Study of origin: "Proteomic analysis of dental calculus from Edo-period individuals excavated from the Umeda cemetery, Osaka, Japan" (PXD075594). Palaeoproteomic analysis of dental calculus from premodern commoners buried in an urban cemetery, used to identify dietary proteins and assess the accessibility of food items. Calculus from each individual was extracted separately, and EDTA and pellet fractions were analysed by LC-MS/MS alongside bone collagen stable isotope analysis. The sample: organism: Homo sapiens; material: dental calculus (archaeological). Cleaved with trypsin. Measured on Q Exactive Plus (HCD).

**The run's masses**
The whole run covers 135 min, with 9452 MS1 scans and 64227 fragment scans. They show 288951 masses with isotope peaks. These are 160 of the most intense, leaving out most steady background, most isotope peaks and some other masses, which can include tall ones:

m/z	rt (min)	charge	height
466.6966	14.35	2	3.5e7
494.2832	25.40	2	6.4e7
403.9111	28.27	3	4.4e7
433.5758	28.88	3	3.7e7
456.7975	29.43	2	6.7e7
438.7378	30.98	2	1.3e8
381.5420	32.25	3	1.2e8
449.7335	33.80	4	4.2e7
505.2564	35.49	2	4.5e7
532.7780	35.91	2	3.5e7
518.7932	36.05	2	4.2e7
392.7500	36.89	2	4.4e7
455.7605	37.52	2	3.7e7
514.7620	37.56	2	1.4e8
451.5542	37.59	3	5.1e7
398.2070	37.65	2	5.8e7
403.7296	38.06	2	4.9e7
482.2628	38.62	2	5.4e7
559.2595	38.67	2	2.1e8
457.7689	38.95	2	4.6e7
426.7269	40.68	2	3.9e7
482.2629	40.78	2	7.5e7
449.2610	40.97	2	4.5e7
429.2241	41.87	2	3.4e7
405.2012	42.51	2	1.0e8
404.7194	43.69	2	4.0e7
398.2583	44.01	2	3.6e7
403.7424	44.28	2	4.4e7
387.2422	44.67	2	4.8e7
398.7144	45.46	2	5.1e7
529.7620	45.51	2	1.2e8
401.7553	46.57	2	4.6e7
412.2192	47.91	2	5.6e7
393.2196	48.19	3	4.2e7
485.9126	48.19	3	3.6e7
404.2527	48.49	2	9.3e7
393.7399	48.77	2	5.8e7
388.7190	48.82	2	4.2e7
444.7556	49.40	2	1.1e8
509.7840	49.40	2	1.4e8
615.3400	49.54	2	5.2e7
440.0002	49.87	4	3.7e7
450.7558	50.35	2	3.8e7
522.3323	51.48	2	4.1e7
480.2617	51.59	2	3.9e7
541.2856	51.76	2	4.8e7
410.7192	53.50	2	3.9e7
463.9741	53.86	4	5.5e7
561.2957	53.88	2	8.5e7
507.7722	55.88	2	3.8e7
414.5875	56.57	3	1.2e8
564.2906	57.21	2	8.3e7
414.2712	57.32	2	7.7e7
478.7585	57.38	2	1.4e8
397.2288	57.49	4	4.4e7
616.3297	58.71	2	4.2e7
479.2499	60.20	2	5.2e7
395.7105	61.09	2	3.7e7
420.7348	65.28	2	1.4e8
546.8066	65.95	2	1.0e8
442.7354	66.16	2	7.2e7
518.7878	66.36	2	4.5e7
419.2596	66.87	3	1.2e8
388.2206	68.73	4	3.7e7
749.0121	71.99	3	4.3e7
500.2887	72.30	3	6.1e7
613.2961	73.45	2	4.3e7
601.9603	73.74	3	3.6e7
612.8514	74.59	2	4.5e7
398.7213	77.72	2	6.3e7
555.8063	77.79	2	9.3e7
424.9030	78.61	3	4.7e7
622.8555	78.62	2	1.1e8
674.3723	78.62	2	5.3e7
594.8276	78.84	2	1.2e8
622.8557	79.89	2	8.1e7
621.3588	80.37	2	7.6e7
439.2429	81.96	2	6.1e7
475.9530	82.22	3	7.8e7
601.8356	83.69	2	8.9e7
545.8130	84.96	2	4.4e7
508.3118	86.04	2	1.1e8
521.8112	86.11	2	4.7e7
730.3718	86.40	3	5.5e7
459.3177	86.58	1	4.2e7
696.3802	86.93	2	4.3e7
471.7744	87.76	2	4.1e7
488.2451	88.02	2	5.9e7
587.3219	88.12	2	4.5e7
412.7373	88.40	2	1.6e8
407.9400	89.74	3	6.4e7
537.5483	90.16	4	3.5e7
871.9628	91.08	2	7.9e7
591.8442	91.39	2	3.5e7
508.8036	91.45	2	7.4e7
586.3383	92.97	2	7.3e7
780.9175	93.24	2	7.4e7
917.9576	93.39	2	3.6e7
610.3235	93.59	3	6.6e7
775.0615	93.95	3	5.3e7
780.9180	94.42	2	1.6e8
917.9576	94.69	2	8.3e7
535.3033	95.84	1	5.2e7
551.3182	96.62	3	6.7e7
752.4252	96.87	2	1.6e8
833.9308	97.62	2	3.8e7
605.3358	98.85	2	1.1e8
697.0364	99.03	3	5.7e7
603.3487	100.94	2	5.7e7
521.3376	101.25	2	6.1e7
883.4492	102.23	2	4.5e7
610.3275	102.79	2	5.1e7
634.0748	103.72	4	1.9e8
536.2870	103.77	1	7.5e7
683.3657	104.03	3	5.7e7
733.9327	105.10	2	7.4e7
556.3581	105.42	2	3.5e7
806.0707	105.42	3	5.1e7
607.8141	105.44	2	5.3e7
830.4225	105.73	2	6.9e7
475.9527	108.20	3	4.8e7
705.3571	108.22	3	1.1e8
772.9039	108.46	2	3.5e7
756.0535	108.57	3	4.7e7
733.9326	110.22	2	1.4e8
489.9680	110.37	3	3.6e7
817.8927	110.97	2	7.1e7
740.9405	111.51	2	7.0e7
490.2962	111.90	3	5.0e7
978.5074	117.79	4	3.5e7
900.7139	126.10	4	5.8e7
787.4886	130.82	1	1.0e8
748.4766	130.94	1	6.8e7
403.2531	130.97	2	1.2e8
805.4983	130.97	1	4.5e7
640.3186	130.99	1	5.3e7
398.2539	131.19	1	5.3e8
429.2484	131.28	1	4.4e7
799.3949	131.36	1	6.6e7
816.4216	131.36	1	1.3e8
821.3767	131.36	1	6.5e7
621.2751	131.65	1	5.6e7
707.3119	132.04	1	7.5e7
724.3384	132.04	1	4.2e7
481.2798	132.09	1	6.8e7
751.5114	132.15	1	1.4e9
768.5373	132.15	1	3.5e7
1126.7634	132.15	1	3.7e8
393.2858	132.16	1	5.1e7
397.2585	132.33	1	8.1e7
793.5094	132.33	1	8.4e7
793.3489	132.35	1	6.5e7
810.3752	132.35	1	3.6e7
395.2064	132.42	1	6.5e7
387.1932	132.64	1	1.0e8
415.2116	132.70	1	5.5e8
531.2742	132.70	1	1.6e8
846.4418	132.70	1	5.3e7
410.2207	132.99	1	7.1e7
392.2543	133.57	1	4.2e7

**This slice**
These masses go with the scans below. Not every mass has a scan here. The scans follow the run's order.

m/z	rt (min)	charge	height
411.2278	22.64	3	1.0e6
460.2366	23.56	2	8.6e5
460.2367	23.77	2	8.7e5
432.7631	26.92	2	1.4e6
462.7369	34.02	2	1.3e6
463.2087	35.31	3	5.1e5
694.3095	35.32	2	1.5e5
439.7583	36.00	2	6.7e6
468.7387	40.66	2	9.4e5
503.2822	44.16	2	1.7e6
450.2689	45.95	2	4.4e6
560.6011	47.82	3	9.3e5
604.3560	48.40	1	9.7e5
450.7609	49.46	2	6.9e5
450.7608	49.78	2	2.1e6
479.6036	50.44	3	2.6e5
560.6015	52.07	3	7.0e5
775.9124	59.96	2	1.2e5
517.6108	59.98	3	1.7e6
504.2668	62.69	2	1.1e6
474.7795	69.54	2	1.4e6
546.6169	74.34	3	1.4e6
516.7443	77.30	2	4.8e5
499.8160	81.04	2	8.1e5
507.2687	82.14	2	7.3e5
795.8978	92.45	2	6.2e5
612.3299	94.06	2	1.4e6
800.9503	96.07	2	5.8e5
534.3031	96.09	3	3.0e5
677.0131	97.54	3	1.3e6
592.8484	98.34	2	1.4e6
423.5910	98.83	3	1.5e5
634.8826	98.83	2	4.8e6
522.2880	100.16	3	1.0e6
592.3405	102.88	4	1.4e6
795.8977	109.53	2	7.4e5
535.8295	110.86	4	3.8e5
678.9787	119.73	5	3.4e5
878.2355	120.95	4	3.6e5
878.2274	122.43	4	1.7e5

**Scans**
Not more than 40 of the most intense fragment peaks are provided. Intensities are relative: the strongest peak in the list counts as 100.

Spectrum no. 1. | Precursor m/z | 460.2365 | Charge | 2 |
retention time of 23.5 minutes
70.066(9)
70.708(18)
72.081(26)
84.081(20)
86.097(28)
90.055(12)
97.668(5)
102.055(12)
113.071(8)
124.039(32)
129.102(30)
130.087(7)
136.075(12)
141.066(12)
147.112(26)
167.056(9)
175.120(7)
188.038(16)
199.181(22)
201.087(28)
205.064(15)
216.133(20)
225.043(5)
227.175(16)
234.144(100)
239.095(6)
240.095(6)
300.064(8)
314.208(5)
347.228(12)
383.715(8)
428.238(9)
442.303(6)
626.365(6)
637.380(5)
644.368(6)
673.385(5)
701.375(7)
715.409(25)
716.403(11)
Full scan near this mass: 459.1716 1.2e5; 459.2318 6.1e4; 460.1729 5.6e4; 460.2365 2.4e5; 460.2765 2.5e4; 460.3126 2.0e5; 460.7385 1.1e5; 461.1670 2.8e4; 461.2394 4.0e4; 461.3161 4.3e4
Assignment: GM(ox)AARVVEA (secure)
Peak labels: 90.055 [y(1)] | 644.368 [y(6)] | 715.409 [y(7)] | 205.064 [b(2)] | 701.375 [b(7)] | 201.087 [y(2)-H2O] | 626.365 [y(6)-H2O] | 141.066 [b(2)-CH4SO] | 637.380 [b(7)-CH4SO] | 673.385 [a(7)] | 428.238 [p-CH4SO(2+)] | 72.081 [immonium V] | 102.055 [immonium E]

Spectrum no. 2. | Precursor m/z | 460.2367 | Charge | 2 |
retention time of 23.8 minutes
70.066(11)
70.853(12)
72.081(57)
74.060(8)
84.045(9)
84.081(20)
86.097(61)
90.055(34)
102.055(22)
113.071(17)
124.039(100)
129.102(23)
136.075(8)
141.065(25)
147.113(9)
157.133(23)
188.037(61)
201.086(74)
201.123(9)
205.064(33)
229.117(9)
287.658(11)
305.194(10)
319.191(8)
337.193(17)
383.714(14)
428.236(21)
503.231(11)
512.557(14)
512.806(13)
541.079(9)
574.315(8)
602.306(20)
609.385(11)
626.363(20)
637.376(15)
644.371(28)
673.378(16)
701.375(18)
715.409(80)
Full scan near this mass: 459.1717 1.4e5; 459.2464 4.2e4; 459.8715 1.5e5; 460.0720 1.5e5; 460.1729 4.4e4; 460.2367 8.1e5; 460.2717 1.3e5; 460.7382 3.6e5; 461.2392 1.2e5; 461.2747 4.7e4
The same precursor as scan 1 and at about the same time. Shared peaks include scan 1's b(2), b(7), y(1), y(6) and y(7).
Assignment: GM(ox)AARVVEA (secure)
Peak labels: 90.055 [y(1)] | 644.371 [y(6)] | 715.409 [y(7)] | 205.064 [b(2)] | 602.306 [b(6)] | 701.375 [b(7)] | 201.086 [y(2)-H2O] | 626.363 [y(6)-H2O] | 141.065 [b(2)-CH4SO] | 637.376 [b(7)-CH4SO] | 574.315 [a(6)] | 673.378 [a(7)] | 428.236 [p-CH4SO(2+)] | 72.081 [immonium V] | 84.045 [immonium E-H2O] | 102.055 [immonium E]

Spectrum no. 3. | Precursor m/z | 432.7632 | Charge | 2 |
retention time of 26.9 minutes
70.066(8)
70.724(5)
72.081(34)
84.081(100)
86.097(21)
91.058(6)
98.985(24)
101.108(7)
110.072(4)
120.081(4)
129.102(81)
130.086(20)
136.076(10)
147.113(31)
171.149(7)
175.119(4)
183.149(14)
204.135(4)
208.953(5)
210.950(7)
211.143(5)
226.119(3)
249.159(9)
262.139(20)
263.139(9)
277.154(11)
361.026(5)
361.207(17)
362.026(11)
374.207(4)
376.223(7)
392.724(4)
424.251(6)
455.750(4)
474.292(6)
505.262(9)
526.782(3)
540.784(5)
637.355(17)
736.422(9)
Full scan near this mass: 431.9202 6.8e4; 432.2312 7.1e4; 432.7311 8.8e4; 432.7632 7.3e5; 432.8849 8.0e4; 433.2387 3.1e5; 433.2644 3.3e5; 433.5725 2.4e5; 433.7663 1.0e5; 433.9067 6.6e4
Assignment: KVYIVDK (secure)
Peak labels: 147.113 [y(1)] | 262.139 [y(2)] | 361.207 [y(3)] | 474.292 [y(4)] | 637.355 [y(5)] | 736.422 [y(6)] | 129.102 [y(1)-H2O] | 130.086 [y(1)-NH3] | 211.143 [b(2)-NH3] | 374.207 [b(3)-NH3] | 101.108 [a(1)] | 424.251 [p-NH3(2+)] | 376.223 [int VYI] | 72.081 [immonium V] | 84.081 [immonium K-NH3] | 86.097 [immonium L/I] | 136.076 [immonium Y]

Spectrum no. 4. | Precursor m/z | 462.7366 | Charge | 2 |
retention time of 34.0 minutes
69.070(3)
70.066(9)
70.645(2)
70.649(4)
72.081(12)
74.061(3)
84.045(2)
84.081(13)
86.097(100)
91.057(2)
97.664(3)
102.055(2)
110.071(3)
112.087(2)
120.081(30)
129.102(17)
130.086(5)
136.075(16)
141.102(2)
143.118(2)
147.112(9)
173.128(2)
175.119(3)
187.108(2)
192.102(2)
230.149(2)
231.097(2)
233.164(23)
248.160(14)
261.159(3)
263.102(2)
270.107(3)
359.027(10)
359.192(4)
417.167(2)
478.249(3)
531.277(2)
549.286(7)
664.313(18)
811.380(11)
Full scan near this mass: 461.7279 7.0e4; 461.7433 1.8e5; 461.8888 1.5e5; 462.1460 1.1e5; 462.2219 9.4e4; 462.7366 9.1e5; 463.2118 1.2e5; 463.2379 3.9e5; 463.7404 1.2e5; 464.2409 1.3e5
Assignment: IFDATETK (secure)
Peak labels: 147.112 [y(1)] | 248.160 [y(2)] | 478.249 [y(4)] | 549.286 [y(5)] | 664.313 [y(6)] | 811.380 [y(7)] | 261.159 [b(2)] | 129.102 [y(1)-H2O] | 130.086 [y(1)-NH3] | 230.149 [y(2)-H2O] | 359.192 [y(3)-H2O] | 531.277 [y(5)-H2O] | 233.164 [a(2)] | 231.097 [int TE] | 263.102 [int FD] | 74.061 [immonium T] | 84.045 [immonium E-H2O] | 84.081 [immonium K-NH3] | 86.097 [immonium L/I] | 102.055 [immonium E] | 120.081 [immonium F]

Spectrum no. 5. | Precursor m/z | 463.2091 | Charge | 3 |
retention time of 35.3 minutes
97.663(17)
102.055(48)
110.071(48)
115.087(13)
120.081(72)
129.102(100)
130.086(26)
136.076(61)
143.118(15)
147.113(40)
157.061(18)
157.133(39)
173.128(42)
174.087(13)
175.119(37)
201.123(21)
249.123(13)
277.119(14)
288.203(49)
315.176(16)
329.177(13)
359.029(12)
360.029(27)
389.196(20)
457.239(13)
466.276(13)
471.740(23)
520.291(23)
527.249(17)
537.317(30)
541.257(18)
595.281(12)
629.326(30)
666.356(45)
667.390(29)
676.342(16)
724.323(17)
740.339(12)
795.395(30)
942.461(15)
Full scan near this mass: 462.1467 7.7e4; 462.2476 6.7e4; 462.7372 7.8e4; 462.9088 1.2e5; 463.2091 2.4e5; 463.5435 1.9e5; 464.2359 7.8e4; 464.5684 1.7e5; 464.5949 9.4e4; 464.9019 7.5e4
Assignment: NSDEFEEAYRK (secure)
Peak labels: 147.113 [y(1)] | 466.276 [y(3)] | 537.317 [y(4)] | 666.356 [y(5)] | 795.395 [y(6)] | 942.461 [y(7)] | 471.740 [y(7)(2+)] | 129.102 [y(1)-H2O] | 130.086 [y(1)-NH3] | 520.291 [y(4)-NH3] | 389.196 [y(6)-H2O(2+)] | 527.249 [y(8)-H2O(2+)] | 174.087 [a(2)] | 102.055 [immonium E] | 120.081 [immonium F] | 136.076 [immonium Y]

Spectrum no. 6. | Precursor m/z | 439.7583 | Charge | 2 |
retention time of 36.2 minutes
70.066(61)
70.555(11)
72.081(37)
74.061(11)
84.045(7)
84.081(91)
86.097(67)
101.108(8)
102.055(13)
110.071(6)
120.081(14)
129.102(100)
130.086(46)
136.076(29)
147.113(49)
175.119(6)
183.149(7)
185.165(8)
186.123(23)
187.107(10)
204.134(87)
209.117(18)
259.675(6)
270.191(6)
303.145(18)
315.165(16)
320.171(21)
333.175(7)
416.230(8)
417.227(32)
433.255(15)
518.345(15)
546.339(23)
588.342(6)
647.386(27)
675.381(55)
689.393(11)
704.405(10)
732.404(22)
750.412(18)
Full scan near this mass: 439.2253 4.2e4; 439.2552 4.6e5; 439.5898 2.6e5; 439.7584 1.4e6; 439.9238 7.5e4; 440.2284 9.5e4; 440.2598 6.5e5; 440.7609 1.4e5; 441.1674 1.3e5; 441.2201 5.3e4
Assignment: YRIIEGK (secure)
Peak labels: 147.113 [y(1)] | 204.134 [y(2)] | 333.175 [y(3)] | 320.171 [b(2)] | 433.255 [b(3)] | 546.339 [b(4)] | 675.381 [b(5)] | 732.404 [b(6)] | 129.102 [y(1)-H2O] | 130.086 [y(1)-NH3] | 186.123 [y(2)-H2O] | 187.107 [y(2)-NH3] | 315.165 [y(3)-H2O] | 303.145 [b(2)-NH3] | 416.230 [b(3)-NH3] | 518.345 [a(4)] | 647.386 [a(5)] | 704.405 [a(6)] | 270.191 [int RI] | 84.045 [immonium E-H2O] | 84.081 [immonium K-NH3] | 86.097 [immonium L/I] | 101.108 [immonium K] | 102.055 [immonium E] | 136.076 [immonium Y]

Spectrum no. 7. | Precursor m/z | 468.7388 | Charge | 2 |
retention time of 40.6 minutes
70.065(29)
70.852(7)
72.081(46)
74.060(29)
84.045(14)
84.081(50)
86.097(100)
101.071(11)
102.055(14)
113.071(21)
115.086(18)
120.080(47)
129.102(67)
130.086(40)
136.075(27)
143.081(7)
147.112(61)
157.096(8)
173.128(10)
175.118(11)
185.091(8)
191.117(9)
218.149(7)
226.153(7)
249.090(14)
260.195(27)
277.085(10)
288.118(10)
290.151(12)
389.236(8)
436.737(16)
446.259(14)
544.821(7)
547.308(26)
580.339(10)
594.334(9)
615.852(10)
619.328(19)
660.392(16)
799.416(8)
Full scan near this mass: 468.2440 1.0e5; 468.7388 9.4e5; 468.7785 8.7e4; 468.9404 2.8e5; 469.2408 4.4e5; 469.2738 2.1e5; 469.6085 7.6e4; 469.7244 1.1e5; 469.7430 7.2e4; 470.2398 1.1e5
Assignment: M(ox)ELTGELK (secure)
Peak labels: 147.112 [y(1)] | 260.195 [y(2)] | 389.236 [y(3)] | 446.259 [y(4)] | 547.308 [y(5)] | 660.392 [y(6)] | 277.085 [b(2)] | 129.102 [y(1)-H2O] | 130.086 [y(1)-NH3] | 249.090 [a(2)] | 436.737 [p-CH4SO(2+)] | 288.118 [int TGE] | 74.060 [immonium T] | 84.045 [immonium E-H2O] | 84.081 [immonium K-NH3] | 86.097 [immonium L/I] | 102.055 [immonium E]

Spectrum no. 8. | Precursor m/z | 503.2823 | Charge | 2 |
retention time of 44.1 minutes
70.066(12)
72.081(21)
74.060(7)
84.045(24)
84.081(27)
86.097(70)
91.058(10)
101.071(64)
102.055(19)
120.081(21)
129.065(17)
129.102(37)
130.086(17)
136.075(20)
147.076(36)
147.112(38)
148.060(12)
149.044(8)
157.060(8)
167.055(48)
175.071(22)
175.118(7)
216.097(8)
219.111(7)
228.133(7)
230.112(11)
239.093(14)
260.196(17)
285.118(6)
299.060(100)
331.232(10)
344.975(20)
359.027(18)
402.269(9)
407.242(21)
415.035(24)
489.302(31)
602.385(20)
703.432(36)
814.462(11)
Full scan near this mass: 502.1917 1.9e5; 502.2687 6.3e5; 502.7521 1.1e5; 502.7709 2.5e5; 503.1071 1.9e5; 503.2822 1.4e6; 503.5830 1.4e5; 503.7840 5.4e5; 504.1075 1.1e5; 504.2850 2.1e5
Assignment: SSQTLSAALK (secure)
Peak labels: 147.112 [y(1)] | 260.196 [y(2)] | 331.232 [y(3)] | 402.269 [y(4)] | 489.302 [y(5)] | 602.385 [y(6)] | 703.432 [y(7)] | 175.071 [b(2)] | 129.102 [y(1)-H2O] | 130.086 [y(1)-NH3] | 814.462 [y(8)-NH3] | 407.242 [y(8)-H2O(2+)] | 157.060 [b(2)-H2O] | 285.118 [b(3)-H2O] | 147.076 [a(2)] | 230.112 [int SAA] | 74.060 [immonium T] | 84.045 [immonium Q-NH3] | 84.081 [immonium K-NH3] | 86.097 [immonium L/I] | 101.071 [immonium Q]

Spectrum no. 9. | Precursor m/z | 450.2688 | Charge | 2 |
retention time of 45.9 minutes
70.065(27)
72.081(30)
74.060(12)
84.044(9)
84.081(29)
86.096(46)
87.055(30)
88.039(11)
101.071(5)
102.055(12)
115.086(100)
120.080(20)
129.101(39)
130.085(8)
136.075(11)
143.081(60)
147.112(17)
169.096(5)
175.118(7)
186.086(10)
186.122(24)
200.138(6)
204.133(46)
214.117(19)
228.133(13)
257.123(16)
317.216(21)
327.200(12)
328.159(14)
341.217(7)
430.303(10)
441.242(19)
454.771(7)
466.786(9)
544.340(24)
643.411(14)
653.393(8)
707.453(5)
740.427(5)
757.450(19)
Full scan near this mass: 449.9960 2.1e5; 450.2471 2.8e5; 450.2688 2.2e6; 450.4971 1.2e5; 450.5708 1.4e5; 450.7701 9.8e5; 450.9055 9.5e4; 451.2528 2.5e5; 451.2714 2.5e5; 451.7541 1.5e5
Assignment: AANVNLIGK (secure)
Peak labels: 147.112 [y(1)] | 204.133 [y(2)] | 317.216 [y(3)] | 430.303 [y(4)] | 544.340 [y(5)] | 643.411 [y(6)] | 757.450 [y(7)] | 143.081 [b(2)] | 257.123 [b(3)] | 129.101 [y(1)-H2O] | 130.085 [y(1)-NH3] | 186.122 [y(2)-H2O] | 740.427 [y(7)-NH3] | 115.086 [a(2)] | 186.086 [int AN] | 200.138 [int NL-CO] | 214.117 [int NV] | 228.133 [int NL] | 327.200 [int VNL] | 328.159 [int NVN] | 341.217 [int NLI] | 441.242 [int NVNL] | 72.081 [immonium V] | 84.081 [immonium K-NH3] | 86.096 [immonium L/I] | 87.055 [immonium N]

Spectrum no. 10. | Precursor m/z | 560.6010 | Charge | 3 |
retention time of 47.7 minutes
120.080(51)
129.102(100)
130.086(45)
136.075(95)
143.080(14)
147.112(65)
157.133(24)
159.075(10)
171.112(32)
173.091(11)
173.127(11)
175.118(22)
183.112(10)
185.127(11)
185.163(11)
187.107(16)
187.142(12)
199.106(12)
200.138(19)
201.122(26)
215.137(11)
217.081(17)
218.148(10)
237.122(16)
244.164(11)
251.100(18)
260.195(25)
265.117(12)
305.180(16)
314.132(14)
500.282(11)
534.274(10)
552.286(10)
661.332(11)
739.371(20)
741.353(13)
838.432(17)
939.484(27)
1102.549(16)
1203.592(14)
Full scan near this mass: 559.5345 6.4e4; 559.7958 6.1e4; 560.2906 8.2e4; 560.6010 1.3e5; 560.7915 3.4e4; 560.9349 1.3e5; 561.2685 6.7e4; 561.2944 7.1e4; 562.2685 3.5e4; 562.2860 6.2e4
Assignment: PTDYTYTVYRDGTK (secure)
Peak labels: 147.112 [y(1)] | 305.180 [y(3)] | 739.371 [y(6)] | 838.432 [y(7)] | 939.484 [y(8)] | 1102.549 [y(9)] | 1203.592 [y(10)] | 741.353 [y(12)(2+)] | 199.106 [b(2)] | 314.132 [b(3)] | 129.102 [y(1)-H2O] | 130.086 [y(1)-NH3] | 171.112 [a(2)] | 159.075 [int GT] | 173.127 [int TV-CO] | 183.112 [int TV-H2O] | 201.122 [int TV] | 217.081 [int TD] | 237.122 [int YT-CO] | 265.117 [int YT] | 136.075 [immonium Y]

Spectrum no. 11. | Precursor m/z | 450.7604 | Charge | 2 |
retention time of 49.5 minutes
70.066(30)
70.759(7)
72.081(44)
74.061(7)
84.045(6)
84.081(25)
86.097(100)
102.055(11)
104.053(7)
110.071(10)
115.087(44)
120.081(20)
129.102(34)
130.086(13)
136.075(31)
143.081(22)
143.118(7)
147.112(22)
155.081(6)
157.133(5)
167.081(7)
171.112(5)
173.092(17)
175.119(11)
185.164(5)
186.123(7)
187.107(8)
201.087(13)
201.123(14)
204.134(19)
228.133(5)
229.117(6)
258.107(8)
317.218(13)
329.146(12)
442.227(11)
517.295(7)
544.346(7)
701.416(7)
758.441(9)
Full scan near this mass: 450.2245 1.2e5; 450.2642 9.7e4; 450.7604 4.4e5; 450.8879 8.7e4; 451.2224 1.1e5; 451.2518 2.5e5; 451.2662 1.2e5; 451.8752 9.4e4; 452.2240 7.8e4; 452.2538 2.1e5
Compared with scan 9, the neutral mass is about 0.98 Da heavier. Shared peaks include scan 9's b(2), y(1), y(2), y(3) and y(5). Shifted by that mass: scan 9's b(3) to 258.107, y(7) to 758.441.
Assignment: AAN(deam)VNLIGK (secure)
Peak labels: 147.112 [y(1)] | 204.134 [y(2)] | 317.218 [y(3)] | 544.346 [y(5)] | 758.441 [y(7)] | 143.081 [b(2)] | 258.107 [b(3)] | 129.102 [y(1)-H2O] | 130.086 [y(1)-NH3] | 186.123 [y(2)-H2O] | 187.107 [y(2)-NH3] | 115.087 [a(2)] | 143.118 [int IG-CO] | 171.112 [int IG] | 228.133 [int NL] | 329.146 [int N(deam)VN] | 442.227 [int N(deam)VNL] | 72.081 [immonium V] | 84.081 [immonium K-NH3] | 86.097 [immonium L/I]

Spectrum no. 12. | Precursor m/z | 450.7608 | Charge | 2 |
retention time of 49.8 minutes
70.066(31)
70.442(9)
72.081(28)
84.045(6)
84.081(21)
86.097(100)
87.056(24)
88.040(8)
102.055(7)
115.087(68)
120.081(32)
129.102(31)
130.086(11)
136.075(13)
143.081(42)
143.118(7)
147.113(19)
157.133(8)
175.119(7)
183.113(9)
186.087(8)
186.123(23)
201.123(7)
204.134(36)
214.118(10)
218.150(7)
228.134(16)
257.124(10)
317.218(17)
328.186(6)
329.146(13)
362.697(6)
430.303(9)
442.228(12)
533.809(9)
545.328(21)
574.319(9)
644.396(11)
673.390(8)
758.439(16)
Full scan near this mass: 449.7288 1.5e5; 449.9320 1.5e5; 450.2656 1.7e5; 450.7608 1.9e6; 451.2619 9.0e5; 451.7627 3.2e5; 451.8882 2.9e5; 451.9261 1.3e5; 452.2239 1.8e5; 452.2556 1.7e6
Same precursor as scan 11 and at about the same time. A modification may sit on another residue here, which would move the fragments between the two sites. The peaks in common include scan 11's b(2), y(1), y(2), y(3) and y(7).
Assignment: AANVN(deam)LIGK (secure)
Peak labels: 147.113 [y(1)] | 204.134 [y(2)] | 317.218 [y(3)] | 430.303 [y(4)] | 545.328 [y(5)] | 644.396 [y(6)] | 758.439 [y(7)] | 143.081 [b(2)] | 257.124 [b(3)] | 129.102 [y(1)-H2O] | 130.086 [y(1)-NH3] | 186.123 [y(2)-H2O] | 115.087 [a(2)] | 186.087 [int AN] | 214.118 [int NV] | 328.186 [int VN(deam)L] | 329.146 [int NVN(deam)] | 442.228 [int NVN(deam)L] | 72.081 [immonium V] | 84.081 [immonium K-NH3] | 86.097 [immonium L/I] | 87.056 [immonium N]

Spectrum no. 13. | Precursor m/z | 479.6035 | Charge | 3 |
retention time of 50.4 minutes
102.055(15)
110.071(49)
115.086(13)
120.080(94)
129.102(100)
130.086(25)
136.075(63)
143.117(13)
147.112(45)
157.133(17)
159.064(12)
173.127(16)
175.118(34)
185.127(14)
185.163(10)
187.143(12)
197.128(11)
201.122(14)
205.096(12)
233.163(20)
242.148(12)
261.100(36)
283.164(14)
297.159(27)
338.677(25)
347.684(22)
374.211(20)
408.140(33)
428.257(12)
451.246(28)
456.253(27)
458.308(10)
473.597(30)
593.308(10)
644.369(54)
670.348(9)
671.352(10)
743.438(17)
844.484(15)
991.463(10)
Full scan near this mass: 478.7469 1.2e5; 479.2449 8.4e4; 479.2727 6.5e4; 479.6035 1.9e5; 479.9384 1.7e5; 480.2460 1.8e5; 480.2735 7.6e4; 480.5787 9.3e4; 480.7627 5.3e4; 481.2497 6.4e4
Assignment: REGIHTVGELVAR (secure)
Peak labels: 175.118 [y(1)] | 458.308 [y(4)] | 644.369 [y(6)] | 743.438 [y(7)] | 844.484 [y(8)] | 456.253 [b(4)] | 593.308 [b(5)] | 297.159 [b(5)(2+)] | 347.684 [b(6)(2+)] | 338.677 [b(6)-H2O(2+)] | 428.257 [a(4)] | 473.597 [p-H2O(3+)] | 102.055 [immonium E] | 110.071 [immonium H]

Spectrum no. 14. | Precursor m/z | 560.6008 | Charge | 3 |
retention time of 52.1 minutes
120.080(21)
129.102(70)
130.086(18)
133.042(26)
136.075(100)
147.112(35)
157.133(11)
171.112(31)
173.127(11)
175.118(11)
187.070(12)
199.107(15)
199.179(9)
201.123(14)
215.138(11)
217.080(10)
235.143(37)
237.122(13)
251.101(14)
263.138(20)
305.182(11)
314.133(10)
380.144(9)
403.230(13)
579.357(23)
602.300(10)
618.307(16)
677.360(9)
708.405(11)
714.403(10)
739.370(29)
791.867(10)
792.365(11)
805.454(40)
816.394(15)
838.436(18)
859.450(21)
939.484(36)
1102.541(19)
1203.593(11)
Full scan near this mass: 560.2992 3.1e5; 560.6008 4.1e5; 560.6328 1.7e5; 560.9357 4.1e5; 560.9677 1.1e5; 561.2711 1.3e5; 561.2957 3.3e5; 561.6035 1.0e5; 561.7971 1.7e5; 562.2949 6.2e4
Same precursor as scan 10, but 4 min later. Recurring here: that scan's b(3), y(1), y(3), y(6), y(7), y(8), y(9) and y(10).
Assignment: PTDYTYTVYRDGTK (secure)
Peak labels: 147.112 [y(1)] | 305.182 [y(3)] | 739.370 [y(6)] | 838.436 [y(7)] | 939.484 [y(8)] | 1102.541 [y(9)] | 1203.593 [y(10)] | 602.300 [y(10)(2+)] | 791.867 [y(13)(2+)] | 199.107 [b(2)] | 314.133 [b(3)] | 129.102 [y(1)-H2O] | 130.086 [y(1)-NH3] | 171.112 [a(2)] | 173.127 [int TV-CO] | 201.123 [int TV] | 217.080 [int TD] | 235.143 [int VY-CO] | 263.138 [int VY] | 380.144 [int TDY] | 136.075 [immonium Y] | 792.365 [y(13)(2+) 13C]

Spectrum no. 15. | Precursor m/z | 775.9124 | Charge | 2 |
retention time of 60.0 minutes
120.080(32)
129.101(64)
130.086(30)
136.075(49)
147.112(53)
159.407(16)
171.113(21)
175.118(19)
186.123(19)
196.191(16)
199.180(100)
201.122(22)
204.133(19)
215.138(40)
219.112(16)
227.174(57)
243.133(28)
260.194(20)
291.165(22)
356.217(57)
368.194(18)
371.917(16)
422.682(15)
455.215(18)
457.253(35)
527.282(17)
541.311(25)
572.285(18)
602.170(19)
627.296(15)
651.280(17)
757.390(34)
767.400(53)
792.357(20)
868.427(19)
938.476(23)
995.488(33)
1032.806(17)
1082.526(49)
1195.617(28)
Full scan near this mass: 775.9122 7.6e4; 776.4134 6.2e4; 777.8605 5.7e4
Assignment: IIELSGGNPEHISGK (secure)
Peak labels: 147.112 [y(1)] | 204.133 [y(2)] | 291.165 [y(3)] | 541.311 [y(5)] | 767.400 [y(7)] | 938.476 [y(9)] | 995.488 [y(10)] | 1082.526 [y(11)] | 1195.617 [y(12)] | 227.174 [b(2)] | 356.217 [b(3)] | 129.101 [y(1)-H2O] | 130.086 [y(1)-NH3] | 186.123 [y(2)-H2O] | 199.180 [a(2)] | 201.122 [int LS] | 215.138 [int IE-CO] | 243.133 [int IE]

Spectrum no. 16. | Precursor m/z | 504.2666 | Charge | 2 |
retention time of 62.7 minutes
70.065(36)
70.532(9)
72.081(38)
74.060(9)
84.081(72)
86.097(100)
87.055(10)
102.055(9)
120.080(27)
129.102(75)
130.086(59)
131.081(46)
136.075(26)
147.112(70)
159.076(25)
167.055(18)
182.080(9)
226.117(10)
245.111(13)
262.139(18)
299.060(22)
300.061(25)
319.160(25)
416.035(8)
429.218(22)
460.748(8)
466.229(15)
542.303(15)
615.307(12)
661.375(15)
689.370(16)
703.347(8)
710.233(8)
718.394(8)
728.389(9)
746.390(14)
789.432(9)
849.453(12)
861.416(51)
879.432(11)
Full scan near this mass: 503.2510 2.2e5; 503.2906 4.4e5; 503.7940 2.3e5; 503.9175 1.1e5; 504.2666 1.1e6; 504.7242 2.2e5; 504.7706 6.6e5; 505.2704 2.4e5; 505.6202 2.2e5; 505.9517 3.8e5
Assignment: SANRLFGDK (secure)
Peak labels: 147.112 [y(1)] | 262.139 [y(2)] | 319.160 [y(3)] | 466.229 [y(4)] | 849.453 [y(7)] | 460.748 [y(8)(2+)] | 159.076 [b(2)] | 429.218 [b(4)] | 542.303 [b(5)] | 689.370 [b(6)] | 746.390 [b(7)] | 861.416 [b(8)] | 129.102 [y(1)-H2O] | 130.086 [y(1)-NH3] | 245.111 [y(2)-NH3] | 131.081 [a(2)] | 661.375 [a(6)] | 718.394 [a(7)] | 84.081 [immonium K-NH3] | 86.097 [immonium L/I] | 87.055 [immonium N] | 120.080 [immonium F]

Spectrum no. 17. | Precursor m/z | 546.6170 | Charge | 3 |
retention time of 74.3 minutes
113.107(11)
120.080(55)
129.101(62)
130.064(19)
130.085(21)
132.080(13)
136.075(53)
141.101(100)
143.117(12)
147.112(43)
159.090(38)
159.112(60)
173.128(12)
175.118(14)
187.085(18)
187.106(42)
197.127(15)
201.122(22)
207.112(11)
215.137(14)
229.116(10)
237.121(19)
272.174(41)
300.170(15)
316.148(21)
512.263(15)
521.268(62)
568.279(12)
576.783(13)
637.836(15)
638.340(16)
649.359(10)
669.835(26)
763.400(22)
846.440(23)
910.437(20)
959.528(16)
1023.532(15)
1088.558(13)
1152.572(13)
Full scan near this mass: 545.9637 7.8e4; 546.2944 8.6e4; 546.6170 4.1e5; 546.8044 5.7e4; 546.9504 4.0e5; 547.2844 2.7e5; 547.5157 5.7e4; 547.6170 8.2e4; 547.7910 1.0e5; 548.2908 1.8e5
Assignment: IWSVELM(ox)NKPGGYK (secure)
Peak labels: 147.112 [y(1)] | 521.268 [y(5)] | 649.359 [y(6)] | 763.400 [y(7)] | 910.437 [y(8)] | 1023.532 [y(9)] | 512.263 [y(9)(2+)] | 1152.572 [y(10)] | 576.783 [y(10)(2+)] | 669.835 [y(12)(2+)] | 300.170 [b(2)] | 129.101 [y(1)-H2O] | 130.085 [y(1)-NH3] | 846.440 [y(8)-CH4SO] | 959.528 [y(9)-CH4SO] | 1088.558 [y(10)-CH4SO] | 568.279 [y(10)-NH3(2+)] | 637.836 [y(12)-CH4SO(2+)] | 272.174 [a(2)] | 159.112 [int SV-CO] | 187.106 [int SV] | 201.122 [int VE-CO] | 229.116 [int VE] | 316.148 [int SVE] | 136.075 [immonium Y] | 159.090 [immonium W] | 638.340 [y(12)-CH4SO(2+) 13C]

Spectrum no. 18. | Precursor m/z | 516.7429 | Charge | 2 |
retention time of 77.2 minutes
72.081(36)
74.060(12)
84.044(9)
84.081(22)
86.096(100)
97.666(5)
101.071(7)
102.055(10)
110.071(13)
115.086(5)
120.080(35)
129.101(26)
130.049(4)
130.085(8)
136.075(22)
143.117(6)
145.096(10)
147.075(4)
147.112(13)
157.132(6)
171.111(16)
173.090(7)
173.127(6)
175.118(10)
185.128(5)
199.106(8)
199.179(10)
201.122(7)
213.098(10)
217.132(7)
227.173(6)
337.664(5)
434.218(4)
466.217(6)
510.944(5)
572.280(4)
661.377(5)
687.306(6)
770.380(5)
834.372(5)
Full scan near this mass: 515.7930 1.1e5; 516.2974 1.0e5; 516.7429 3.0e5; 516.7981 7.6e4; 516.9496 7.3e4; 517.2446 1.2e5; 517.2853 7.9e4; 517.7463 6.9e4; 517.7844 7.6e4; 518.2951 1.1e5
Assignment: TPFDLVM(ox)HG (favoured)
Peak labels: 213.098 [y(2)] | 572.280 [y(5)] | 687.306 [y(6)] | 834.372 [y(7)] | 466.217 [y(8)(2+)] | 199.106 [b(2)] | 770.380 [y(7)-CH4SO] | 434.218 [y(8)-CH4SO(2+)] | 74.060 [a(1)] | 171.111 [a(2)] | 72.081 [immonium V] | 86.096 [immonium L/I] | 110.071 [immonium H] | 120.080 [immonium F]

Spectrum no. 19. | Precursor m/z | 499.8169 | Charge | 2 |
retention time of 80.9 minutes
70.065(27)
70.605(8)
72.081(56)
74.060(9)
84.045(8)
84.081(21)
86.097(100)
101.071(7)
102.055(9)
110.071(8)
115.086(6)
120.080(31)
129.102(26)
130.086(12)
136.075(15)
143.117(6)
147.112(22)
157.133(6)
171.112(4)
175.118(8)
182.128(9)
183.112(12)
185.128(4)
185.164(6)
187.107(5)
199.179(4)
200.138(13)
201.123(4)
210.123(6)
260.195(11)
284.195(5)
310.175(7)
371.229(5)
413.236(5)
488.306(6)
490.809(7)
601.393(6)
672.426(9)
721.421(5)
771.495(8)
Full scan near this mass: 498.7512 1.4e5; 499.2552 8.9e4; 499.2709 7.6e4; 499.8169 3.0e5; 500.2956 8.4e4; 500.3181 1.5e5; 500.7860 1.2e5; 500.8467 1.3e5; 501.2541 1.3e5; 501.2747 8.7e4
Assignment: QVVAIVEIK (secure)
Peak labels: 147.112 [y(1)] | 260.195 [y(2)] | 488.306 [y(4)] | 601.393 [y(5)] | 672.426 [y(6)] | 771.495 [y(7)] | 129.102 [y(1)-H2O] | 130.086 [y(1)-NH3] | 371.229 [y(3)-H2O] | 210.123 [b(2)-H2O] | 310.175 [b(3)-NH3] | 721.421 [b(7)-H2O] | 101.071 [a(1)] | 200.138 [a(2)] | 490.809 [p-H2O(2+)] | 143.117 [int VA-CO] | 157.133 [int AI-CO] | 171.112 [int VA] | 185.128 [int AI] | 284.195 [int VAI] | 413.236 [int AIVE] | 72.081 [immonium V] | 84.045 [immonium E-H2O] | 84.081 [immonium K-NH3] | 86.097 [immonium L/I] | 102.055 [immonium E]

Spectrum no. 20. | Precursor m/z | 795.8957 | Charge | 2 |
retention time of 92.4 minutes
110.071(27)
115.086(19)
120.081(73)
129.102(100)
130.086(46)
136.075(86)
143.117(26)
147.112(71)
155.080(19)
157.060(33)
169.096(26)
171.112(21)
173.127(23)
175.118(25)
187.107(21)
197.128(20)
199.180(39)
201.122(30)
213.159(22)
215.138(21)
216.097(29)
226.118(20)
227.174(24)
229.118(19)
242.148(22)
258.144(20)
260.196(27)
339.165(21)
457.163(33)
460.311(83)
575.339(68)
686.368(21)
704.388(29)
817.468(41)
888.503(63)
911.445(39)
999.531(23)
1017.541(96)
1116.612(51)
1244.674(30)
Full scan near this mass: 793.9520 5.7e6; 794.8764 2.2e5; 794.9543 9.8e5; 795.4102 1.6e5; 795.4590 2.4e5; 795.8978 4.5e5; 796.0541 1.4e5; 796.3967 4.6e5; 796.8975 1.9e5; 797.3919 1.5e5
Assignment: GDSSGAVEALEDSLLK (secure)
Peak labels: 147.112 [y(1)] | 260.196 [y(2)] | 460.311 [y(4)] | 575.339 [y(5)] | 704.388 [y(6)] | 817.468 [y(7)] | 888.503 [y(8)] | 1017.541 [y(9)] | 1116.612 [y(10)] | 1244.674 [y(12)] | 129.102 [y(1)-H2O] | 130.086 [y(1)-NH3] | 686.368 [y(6)-H2O] | 999.531 [y(9)-H2O] | 457.163 [b(6)-H2O] | 143.117 [int AV-CO] | 171.112 [int AV] | 173.127 [int SL-CO] | 199.180 [int LL-CO] | 201.122 [int SL] | 216.097 [int SGA] | 227.174 [int LL] | 229.118 [int VE]

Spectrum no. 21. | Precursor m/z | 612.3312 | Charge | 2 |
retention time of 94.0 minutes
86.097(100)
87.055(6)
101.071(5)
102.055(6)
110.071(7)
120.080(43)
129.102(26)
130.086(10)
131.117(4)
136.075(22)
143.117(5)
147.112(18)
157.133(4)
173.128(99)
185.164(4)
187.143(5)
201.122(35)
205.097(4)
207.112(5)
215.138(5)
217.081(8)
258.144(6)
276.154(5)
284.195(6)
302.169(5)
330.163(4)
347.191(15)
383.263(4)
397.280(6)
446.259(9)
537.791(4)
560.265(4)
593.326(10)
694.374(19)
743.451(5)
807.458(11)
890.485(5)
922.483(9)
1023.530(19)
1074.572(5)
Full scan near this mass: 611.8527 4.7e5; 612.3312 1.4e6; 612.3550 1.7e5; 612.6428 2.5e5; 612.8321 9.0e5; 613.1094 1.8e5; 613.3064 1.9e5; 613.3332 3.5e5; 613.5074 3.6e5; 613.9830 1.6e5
Assignment: SLTDLTFVAEK (secure)
Peak labels: 147.112 [y(1)] | 276.154 [y(2)] | 347.191 [y(3)] | 446.259 [y(4)] | 593.326 [y(5)] | 694.374 [y(6)] | 807.458 [y(7)] | 922.483 [y(8)] | 1023.530 [y(9)] | 201.122 [b(2)] | 302.169 [b(3)] | 129.102 [y(1)-H2O] | 130.086 [y(1)-NH3] | 258.144 [y(2)-H2O] | 330.163 [y(3)-NH3] | 173.128 [a(2)] | 187.143 [int LT-CO] | 215.138 [int LT] | 217.081 [int TD] | 86.097 [immonium L/I] | 102.055 [immonium E] | 120.080 [immonium F]

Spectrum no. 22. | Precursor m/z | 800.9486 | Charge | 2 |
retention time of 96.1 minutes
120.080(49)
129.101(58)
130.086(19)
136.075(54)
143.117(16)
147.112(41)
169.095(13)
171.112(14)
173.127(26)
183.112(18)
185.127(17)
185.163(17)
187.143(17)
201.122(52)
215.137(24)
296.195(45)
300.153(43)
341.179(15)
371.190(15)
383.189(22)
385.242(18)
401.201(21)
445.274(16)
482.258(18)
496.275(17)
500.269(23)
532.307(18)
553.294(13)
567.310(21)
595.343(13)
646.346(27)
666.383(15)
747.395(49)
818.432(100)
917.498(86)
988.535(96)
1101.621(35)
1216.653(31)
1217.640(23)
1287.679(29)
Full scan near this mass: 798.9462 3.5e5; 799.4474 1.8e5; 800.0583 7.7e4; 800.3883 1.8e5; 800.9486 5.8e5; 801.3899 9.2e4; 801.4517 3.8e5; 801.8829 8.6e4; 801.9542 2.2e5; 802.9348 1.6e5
Assignment: VTIADLAVATNSGQIK (secure)
Peak labels: 147.112 [y(1)] | 445.274 [y(4)] | 532.307 [y(5)] | 646.346 [y(6)] | 747.395 [y(7)] | 818.432 [y(8)] | 917.498 [y(9)] | 988.535 [y(10)] | 1101.621 [y(11)] | 1216.653 [y(12)] | 1287.679 [y(13)] | 201.122 [b(2)] | 385.242 [b(4)] | 500.269 [b(5)] | 129.101 [y(1)-H2O] | 130.086 [y(1)-NH3] | 183.112 [b(2)-H2O] | 296.195 [b(3)-H2O] | 482.258 [b(5)-H2O] | 595.343 [b(6)-H2O] | 666.383 [b(7)-H2O] | 173.127 [a(2)] | 143.117 [int AV-CO] | 171.112 [int AV] | 185.127 [int IA] | 187.143 [int TI-CO] | 215.137 [int TI] | 300.153 [int IAD] | 371.190 [int ADLA] | 401.201 [int TIAD]

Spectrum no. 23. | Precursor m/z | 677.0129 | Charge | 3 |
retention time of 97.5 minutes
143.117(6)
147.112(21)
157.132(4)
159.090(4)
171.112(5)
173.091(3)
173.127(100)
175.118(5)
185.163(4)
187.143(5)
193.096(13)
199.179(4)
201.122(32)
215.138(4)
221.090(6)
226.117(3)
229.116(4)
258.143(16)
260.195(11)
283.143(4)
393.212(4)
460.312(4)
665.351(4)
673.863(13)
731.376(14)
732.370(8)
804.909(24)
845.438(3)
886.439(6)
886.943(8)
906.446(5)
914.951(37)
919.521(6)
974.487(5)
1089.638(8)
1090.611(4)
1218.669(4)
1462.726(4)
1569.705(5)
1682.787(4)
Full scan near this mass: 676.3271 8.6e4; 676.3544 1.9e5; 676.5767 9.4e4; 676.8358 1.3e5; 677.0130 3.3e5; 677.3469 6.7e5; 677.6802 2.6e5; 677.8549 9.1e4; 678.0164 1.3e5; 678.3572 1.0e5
Assignment: SLGYFDQEGISRSESLLK (secure)
Peak labels: 147.112 [y(1)] | 260.195 [y(2)] | 187.143 [y(3)(2+)] | 460.312 [y(4)] | 919.521 [y(8)] | 1218.669 [y(11)] | 673.863 [y(12)(2+)] | 731.376 [y(13)(2+)] | 804.909 [y(14)(2+)] | 886.439 [y(15)(2+)] | 914.951 [y(16)(2+)] | 201.122 [b(2)] | 258.143 [b(3)] | 1569.705 [b(14)] | 665.351 [y(12)-NH3(2+)] | 906.446 [y(16)-NH3(2+)] | 173.127 [a(2)] | 143.117 [int LG-CO] | 171.112 [int LG] | 193.096 [int GY-CO] | 221.090 [int GY] | 886.943 [y(15)(2+) 13C]

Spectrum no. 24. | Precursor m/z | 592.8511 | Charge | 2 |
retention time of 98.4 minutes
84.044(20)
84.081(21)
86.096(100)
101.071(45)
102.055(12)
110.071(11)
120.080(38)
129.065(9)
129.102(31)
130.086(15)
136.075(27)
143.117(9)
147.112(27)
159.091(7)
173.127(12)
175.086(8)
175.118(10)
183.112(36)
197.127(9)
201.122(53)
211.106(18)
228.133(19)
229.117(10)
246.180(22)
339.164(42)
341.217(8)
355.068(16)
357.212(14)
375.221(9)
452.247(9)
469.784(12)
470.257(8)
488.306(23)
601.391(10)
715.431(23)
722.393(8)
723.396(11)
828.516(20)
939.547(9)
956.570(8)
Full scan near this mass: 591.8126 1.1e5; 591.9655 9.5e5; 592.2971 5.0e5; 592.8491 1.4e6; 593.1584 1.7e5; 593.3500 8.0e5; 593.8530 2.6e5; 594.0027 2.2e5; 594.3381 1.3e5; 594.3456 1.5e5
Assignment: Q(deam)VQLNILEVK (favoured); or QVQLNILEVK isolated at M+1 (outside chance)
The extra dalton could be deamidation or an isotope peak.
Peak labels, assuming the first: 147.112 [y(1)] | 246.180 [y(2)] | 375.221 [y(3)] | 488.306 [y(4)] | 601.391 [y(5)] | 715.431 [y(6)] | 828.516 [y(7)] | 956.570 [y(8)] | 229.117 [b(2)] | 470.257 [b(4)] | 129.102 [y(1)-H2O] | 130.086 [y(1)-NH3] | 357.212 [y(3)-H2O] | 939.547 [y(8)-NH3] | 469.784 [y(8)-H2O(2+)] | 211.106 [b(2)-H2O] | 339.164 [b(3)-H2O] | 452.247 [b(4)-H2O] | 102.055 [a(1)] | 201.122 [a(2)] | 228.133 [int VQ] | 341.217 [int VQL] | 84.044 [immonium E-H2O] | 84.081 [immonium K-NH3] | 86.096 [immonium L/I] | 101.071 [immonium Q]

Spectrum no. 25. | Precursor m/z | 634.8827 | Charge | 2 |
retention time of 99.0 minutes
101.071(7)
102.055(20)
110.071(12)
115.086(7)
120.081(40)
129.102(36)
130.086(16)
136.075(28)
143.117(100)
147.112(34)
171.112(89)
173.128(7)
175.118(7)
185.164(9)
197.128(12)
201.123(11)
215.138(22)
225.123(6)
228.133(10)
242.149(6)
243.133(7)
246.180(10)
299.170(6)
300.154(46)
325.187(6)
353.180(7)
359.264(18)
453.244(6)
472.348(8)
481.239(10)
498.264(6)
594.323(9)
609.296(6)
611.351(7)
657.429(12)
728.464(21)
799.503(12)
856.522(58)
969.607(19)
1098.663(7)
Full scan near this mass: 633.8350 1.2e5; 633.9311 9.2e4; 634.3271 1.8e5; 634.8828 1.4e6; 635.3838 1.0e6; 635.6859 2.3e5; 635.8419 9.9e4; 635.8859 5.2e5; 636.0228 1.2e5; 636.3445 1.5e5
Assignment: GIQ(deam)LGAANALLVK (secure)
Peak labels: 147.112 [y(1)] | 246.180 [y(2)] | 359.264 [y(3)] | 472.348 [y(4)] | 657.429 [y(6)] | 728.464 [y(7)] | 799.503 [y(8)] | 856.522 [y(9)] | 969.607 [y(10)] | 171.112 [b(2)] | 300.154 [b(3)] | 129.102 [y(1)-H2O] | 130.086 [y(1)-NH3] | 594.323 [b(7)-H2O] | 143.117 [a(2)] | 215.138 [int IQ(deam)-CO] | 242.149 [int LGA] | 243.133 [int IQ(deam)] | 299.170 [int NAL]

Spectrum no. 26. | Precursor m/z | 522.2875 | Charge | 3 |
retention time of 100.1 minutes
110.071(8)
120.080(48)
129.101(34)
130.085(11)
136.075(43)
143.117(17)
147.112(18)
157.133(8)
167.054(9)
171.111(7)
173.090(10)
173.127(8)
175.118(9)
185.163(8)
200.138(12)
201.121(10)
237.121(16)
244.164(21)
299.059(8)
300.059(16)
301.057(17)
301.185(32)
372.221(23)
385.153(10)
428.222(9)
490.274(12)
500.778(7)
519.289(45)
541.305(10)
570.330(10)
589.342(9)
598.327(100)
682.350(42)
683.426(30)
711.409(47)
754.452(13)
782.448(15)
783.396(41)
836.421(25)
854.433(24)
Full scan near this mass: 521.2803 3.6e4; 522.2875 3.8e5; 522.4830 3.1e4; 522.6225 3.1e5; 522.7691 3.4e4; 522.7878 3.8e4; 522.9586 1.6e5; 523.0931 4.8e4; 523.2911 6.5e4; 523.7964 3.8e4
Assignment: DRVGLGLATYFAGPK (secure)
Peak labels: 147.112 [y(1)] | 244.164 [y(2)] | 301.185 [y(3)] | 372.221 [y(4)] | 519.289 [y(5)] | 682.350 [y(6)] | 783.396 [y(7)] | 854.433 [y(8)] | 428.222 [b(4)] | 541.305 [b(5)] | 598.327 [b(6)] | 711.409 [b(7)] | 782.448 [b(8)] | 129.101 [y(1)-H2O] | 130.085 [y(1)-NH3] | 836.421 [y(8)-H2O] | 570.330 [a(6)] | 754.452 [a(8)] | 143.117 [int GL-CO] | 171.111 [int GL] | 173.090 [int AT] | 120.080 [immonium F] | 136.075 [immonium Y]

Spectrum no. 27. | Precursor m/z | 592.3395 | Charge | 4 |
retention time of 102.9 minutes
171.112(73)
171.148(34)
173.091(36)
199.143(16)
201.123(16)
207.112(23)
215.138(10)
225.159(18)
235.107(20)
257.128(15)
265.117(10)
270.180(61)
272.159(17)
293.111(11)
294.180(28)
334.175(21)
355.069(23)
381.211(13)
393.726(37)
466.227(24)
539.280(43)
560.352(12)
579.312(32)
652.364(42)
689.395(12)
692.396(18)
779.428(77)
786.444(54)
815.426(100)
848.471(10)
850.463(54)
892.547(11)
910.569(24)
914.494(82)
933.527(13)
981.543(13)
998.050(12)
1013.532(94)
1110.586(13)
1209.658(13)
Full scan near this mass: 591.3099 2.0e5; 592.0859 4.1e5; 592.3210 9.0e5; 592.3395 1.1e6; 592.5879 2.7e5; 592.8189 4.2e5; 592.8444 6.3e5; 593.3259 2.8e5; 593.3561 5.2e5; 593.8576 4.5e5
Assignment: TAVVEGLAQRIVAGDVPESLRGK isolated at M+1 (probable)
Peak labels: 560.352 [y(5)] | 689.395 [y(6)] | 786.444 [y(7)] | 393.726 [y(7)(2+)] | 848.471 [y(16)(2+)] | 933.527 [y(18)(2+)] | 998.050 [y(19)(2+)] | 173.091 [b(2)] | 272.159 [b(3)] | 1110.586 [y(11)-H2O] | 1209.658 [y(12)-H2O] | 539.280 [b(6)-H2O] | 652.364 [b(7)-H2O] | 270.180 [int AVV]

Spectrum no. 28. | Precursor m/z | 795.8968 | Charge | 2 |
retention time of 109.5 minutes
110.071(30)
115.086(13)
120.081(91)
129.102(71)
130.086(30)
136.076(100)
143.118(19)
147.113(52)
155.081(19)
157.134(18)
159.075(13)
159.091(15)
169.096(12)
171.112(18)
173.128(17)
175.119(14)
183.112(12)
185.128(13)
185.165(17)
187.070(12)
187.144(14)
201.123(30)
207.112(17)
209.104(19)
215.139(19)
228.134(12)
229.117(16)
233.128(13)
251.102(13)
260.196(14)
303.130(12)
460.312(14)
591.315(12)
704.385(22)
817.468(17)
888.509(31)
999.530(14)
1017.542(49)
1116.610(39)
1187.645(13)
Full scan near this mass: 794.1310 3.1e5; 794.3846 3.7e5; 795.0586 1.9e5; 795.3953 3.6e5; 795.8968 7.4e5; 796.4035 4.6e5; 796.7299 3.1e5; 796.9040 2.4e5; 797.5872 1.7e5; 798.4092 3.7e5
Same precursor as scan 20, but 17 min later. Recurring here: that scan's y(1), y(2), y(4), y(6), y(7), y(8), y(9) and y(10).
Assignment: GDSSGAVEALEDSLLK (secure)
Peak labels: 147.113 [y(1)] | 260.196 [y(2)] | 460.312 [y(4)] | 704.385 [y(6)] | 817.468 [y(7)] | 888.509 [y(8)] | 1017.542 [y(9)] | 1116.610 [y(10)] | 1187.645 [y(11)] | 129.102 [y(1)-H2O] | 130.086 [y(1)-NH3] | 999.530 [y(9)-H2O] | 228.134 [int GAV] | 303.130 [int SSGA]

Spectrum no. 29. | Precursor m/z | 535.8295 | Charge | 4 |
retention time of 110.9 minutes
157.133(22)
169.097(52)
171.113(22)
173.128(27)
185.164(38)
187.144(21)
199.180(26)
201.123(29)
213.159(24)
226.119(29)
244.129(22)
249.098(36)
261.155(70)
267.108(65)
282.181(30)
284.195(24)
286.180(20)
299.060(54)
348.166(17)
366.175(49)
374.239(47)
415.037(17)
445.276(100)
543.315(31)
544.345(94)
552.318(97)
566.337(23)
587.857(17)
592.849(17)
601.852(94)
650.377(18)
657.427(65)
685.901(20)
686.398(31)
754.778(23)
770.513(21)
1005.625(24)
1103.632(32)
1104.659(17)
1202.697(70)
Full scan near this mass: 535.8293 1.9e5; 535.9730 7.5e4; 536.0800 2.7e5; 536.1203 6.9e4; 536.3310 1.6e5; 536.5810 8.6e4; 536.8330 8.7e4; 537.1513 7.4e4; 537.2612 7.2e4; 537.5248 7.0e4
Assignment: EHVLLARQVGVPALLVALNK (secure)
Peak labels: 261.155 [y(2)] | 374.239 [y(3)] | 445.276 [y(4)] | 544.345 [y(5)] | 657.427 [y(6)] | 770.513 [y(7)] | 267.108 [b(2)] | 366.175 [b(3)] | 1103.632 [b(10)] | 552.318 [b(10)(2+)] | 1202.697 [b(11)] | 601.852 [b(11)(2+)] | 650.377 [b(12)(2+)] | 685.901 [b(13)(2+)] | 244.129 [y(2)-NH3] | 249.098 [b(2)-H2O] | 348.166 [b(3)-H2O] | 543.315 [b(10)-H2O(2+)] | 592.849 [b(11)-H2O(2+)] | 169.097 [int PA] | 171.113 [int VA] | 185.164 [int VL-CO] | 213.159 [int VL] | 282.181 [int PAL] | 284.195 [int LVA] | 686.398 [b(13)(2+) 13C]

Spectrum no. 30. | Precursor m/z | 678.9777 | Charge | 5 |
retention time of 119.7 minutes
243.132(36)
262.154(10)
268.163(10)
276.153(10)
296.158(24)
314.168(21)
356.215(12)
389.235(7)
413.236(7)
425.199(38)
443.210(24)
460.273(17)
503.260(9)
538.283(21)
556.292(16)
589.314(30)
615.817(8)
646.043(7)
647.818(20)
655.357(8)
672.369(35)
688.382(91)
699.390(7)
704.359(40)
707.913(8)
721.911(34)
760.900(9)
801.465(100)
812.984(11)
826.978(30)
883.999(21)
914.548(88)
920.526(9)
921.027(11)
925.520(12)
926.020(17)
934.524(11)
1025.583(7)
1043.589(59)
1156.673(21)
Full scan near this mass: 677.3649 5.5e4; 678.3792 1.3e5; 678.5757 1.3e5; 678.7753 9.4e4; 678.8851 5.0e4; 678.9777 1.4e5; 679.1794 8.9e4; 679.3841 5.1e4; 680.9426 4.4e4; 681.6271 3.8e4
Assignment: ANRPFLVFIREVPLNTIIFM(ox)GRVANPC(cam)VK isolated at M+3 (probable)
Peak labels: 503.260 [y(4)] | 647.818 [y(11)(2+)] | 704.359 [y(12)(2+)] | 760.900 [y(13)(2+)] | 699.390 [b(6)] | 721.911 [b(12)(2+)] | 826.978 [b(14)(2+)] | 883.999 [b(15)(2+)] | 934.524 [b(16)(2+)] | 615.817 [y(11)-CH4SO(2+)] | 925.520 [b(16)-H2O(2+)] | 926.020 [b(16)-H2O(2+) 13C]

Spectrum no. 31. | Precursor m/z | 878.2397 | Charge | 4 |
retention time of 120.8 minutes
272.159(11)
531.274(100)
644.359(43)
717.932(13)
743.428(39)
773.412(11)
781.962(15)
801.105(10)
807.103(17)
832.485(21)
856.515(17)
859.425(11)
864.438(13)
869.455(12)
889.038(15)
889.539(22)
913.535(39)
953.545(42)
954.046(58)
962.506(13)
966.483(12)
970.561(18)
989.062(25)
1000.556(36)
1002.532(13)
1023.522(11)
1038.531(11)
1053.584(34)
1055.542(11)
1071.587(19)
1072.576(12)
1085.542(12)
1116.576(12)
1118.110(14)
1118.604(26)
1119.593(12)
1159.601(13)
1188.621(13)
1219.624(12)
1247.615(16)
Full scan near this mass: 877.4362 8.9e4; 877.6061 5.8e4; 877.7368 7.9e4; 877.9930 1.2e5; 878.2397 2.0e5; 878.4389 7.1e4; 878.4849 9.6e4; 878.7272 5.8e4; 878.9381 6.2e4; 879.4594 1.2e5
Assignment: SISIKPLEDRIVVQTVEAEQTTASGLVIPDTAK isolated at M+1 (probable)
Peak labels: 531.274 [y(5)] | 644.359 [y(6)] | 743.428 [y(7)] | 856.515 [y(8)] | 913.535 [y(9)] | 1000.556 [y(10)] | 1071.587 [y(11)] | 1118.604 [b(20)(2+)] | 1053.584 [y(11)-H2O]

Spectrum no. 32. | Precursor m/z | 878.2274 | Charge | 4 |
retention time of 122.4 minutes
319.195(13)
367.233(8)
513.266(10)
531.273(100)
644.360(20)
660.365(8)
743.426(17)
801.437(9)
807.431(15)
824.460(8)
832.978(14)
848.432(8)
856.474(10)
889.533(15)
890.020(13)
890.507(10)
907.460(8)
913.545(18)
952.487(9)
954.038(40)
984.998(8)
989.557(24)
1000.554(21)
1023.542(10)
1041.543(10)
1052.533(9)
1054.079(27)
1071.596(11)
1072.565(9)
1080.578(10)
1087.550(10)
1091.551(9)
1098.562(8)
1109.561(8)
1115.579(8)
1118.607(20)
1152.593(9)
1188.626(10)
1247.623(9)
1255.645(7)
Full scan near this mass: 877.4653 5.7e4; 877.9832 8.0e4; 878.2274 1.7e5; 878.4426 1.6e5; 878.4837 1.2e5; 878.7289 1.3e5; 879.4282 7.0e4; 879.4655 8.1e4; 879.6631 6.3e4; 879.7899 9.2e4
Assignment: SISIKPLEDRIVVQTVEAEQTTASGLVIPDTAK isolated at M+1 (uncertain); or SISIKPLEDRIVVQTVEAEQ(deam)TTASGLVIPDTAK (outside chance); or SISIKPLEDRIVVQ(deam)TVEAEQTTASGLVIPDTAK (outside chance)
The extra dalton could be deamidation or an isotope peak.
Peak labels, assuming the first: 319.195 [y(3)] | 531.273 [y(5)] | 644.360 [y(6)] | 743.426 [y(7)] | 913.545 [y(9)] | 1000.554 [y(10)] | 1071.596 [y(11)] | 890.020 [b(16)(2+)] | 660.365 [b(18)(3+)] | 1118.607 [b(20)(2+)] | 513.266 [y(5)-H2O]

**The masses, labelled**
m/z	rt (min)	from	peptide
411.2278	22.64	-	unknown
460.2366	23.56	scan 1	GM(ox)AARVVEA
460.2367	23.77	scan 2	GM(ox)AARVVEA
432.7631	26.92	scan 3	KVYIVDK
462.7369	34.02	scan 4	IFDATETK
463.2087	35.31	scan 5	NSDEFEEAYRK
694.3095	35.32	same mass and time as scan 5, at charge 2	NSDEFEEAYRK
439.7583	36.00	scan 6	YRIIEGK
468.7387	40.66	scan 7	M(ox)ELTGELK
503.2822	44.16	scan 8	SSQTLSAALK
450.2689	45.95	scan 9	AANVNLIGK
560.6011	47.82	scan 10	PTDYTYTVYRDGTK
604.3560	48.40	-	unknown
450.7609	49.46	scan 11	AAN(deam)VNLIGK
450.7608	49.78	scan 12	AANVN(deam)LIGK
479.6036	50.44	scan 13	REGIHTVGELVAR
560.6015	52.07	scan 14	PTDYTYTVYRDGTK
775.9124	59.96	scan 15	IIELSGGNPEHISGK
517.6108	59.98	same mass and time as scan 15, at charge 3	IIELSGGNPEHISGK
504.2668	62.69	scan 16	SANRLFGDK
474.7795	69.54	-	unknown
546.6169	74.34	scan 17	IWSVELM(ox)NKPGGYK
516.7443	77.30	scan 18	TPFDLVM(ox)HG (uncertain)
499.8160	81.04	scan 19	QVVAIVEIK
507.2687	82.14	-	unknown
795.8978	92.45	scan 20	GDSSGAVEALEDSLLK
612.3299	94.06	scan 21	SLTDLTFVAEK
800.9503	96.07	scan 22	VTIADLAVATNSGQIK
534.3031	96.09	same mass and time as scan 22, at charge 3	VTIADLAVATNSGQIK
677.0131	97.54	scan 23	SLGYFDQEGISRSESLLK
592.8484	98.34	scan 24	Q(deam)VQLNILEVK (uncertain)
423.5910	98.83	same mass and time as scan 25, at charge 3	GIQ(deam)LGAANALLVK
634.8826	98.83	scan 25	GIQ(deam)LGAANALLVK
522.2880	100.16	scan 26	DRVGLGLATYFAGPK
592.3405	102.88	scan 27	TAVVEGLAQRIVAGDVPESLRGK isolated at M+1
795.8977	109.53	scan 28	GDSSGAVEALEDSLLK
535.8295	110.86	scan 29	EHVLLARQVGVPALLVALNK
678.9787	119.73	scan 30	ANRPFLVFIREVPLNTIIFM(ox)GRVANPC(cam)VK isolated at M+3
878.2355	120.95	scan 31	SISIKPLEDRIVVQTVEAEQTTASGLVIPDTAK isolated at M+1
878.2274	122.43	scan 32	SISIKPLEDRIVVQTVEAEQTTASGLVIPDTAK isolated at M+1 (uncertain)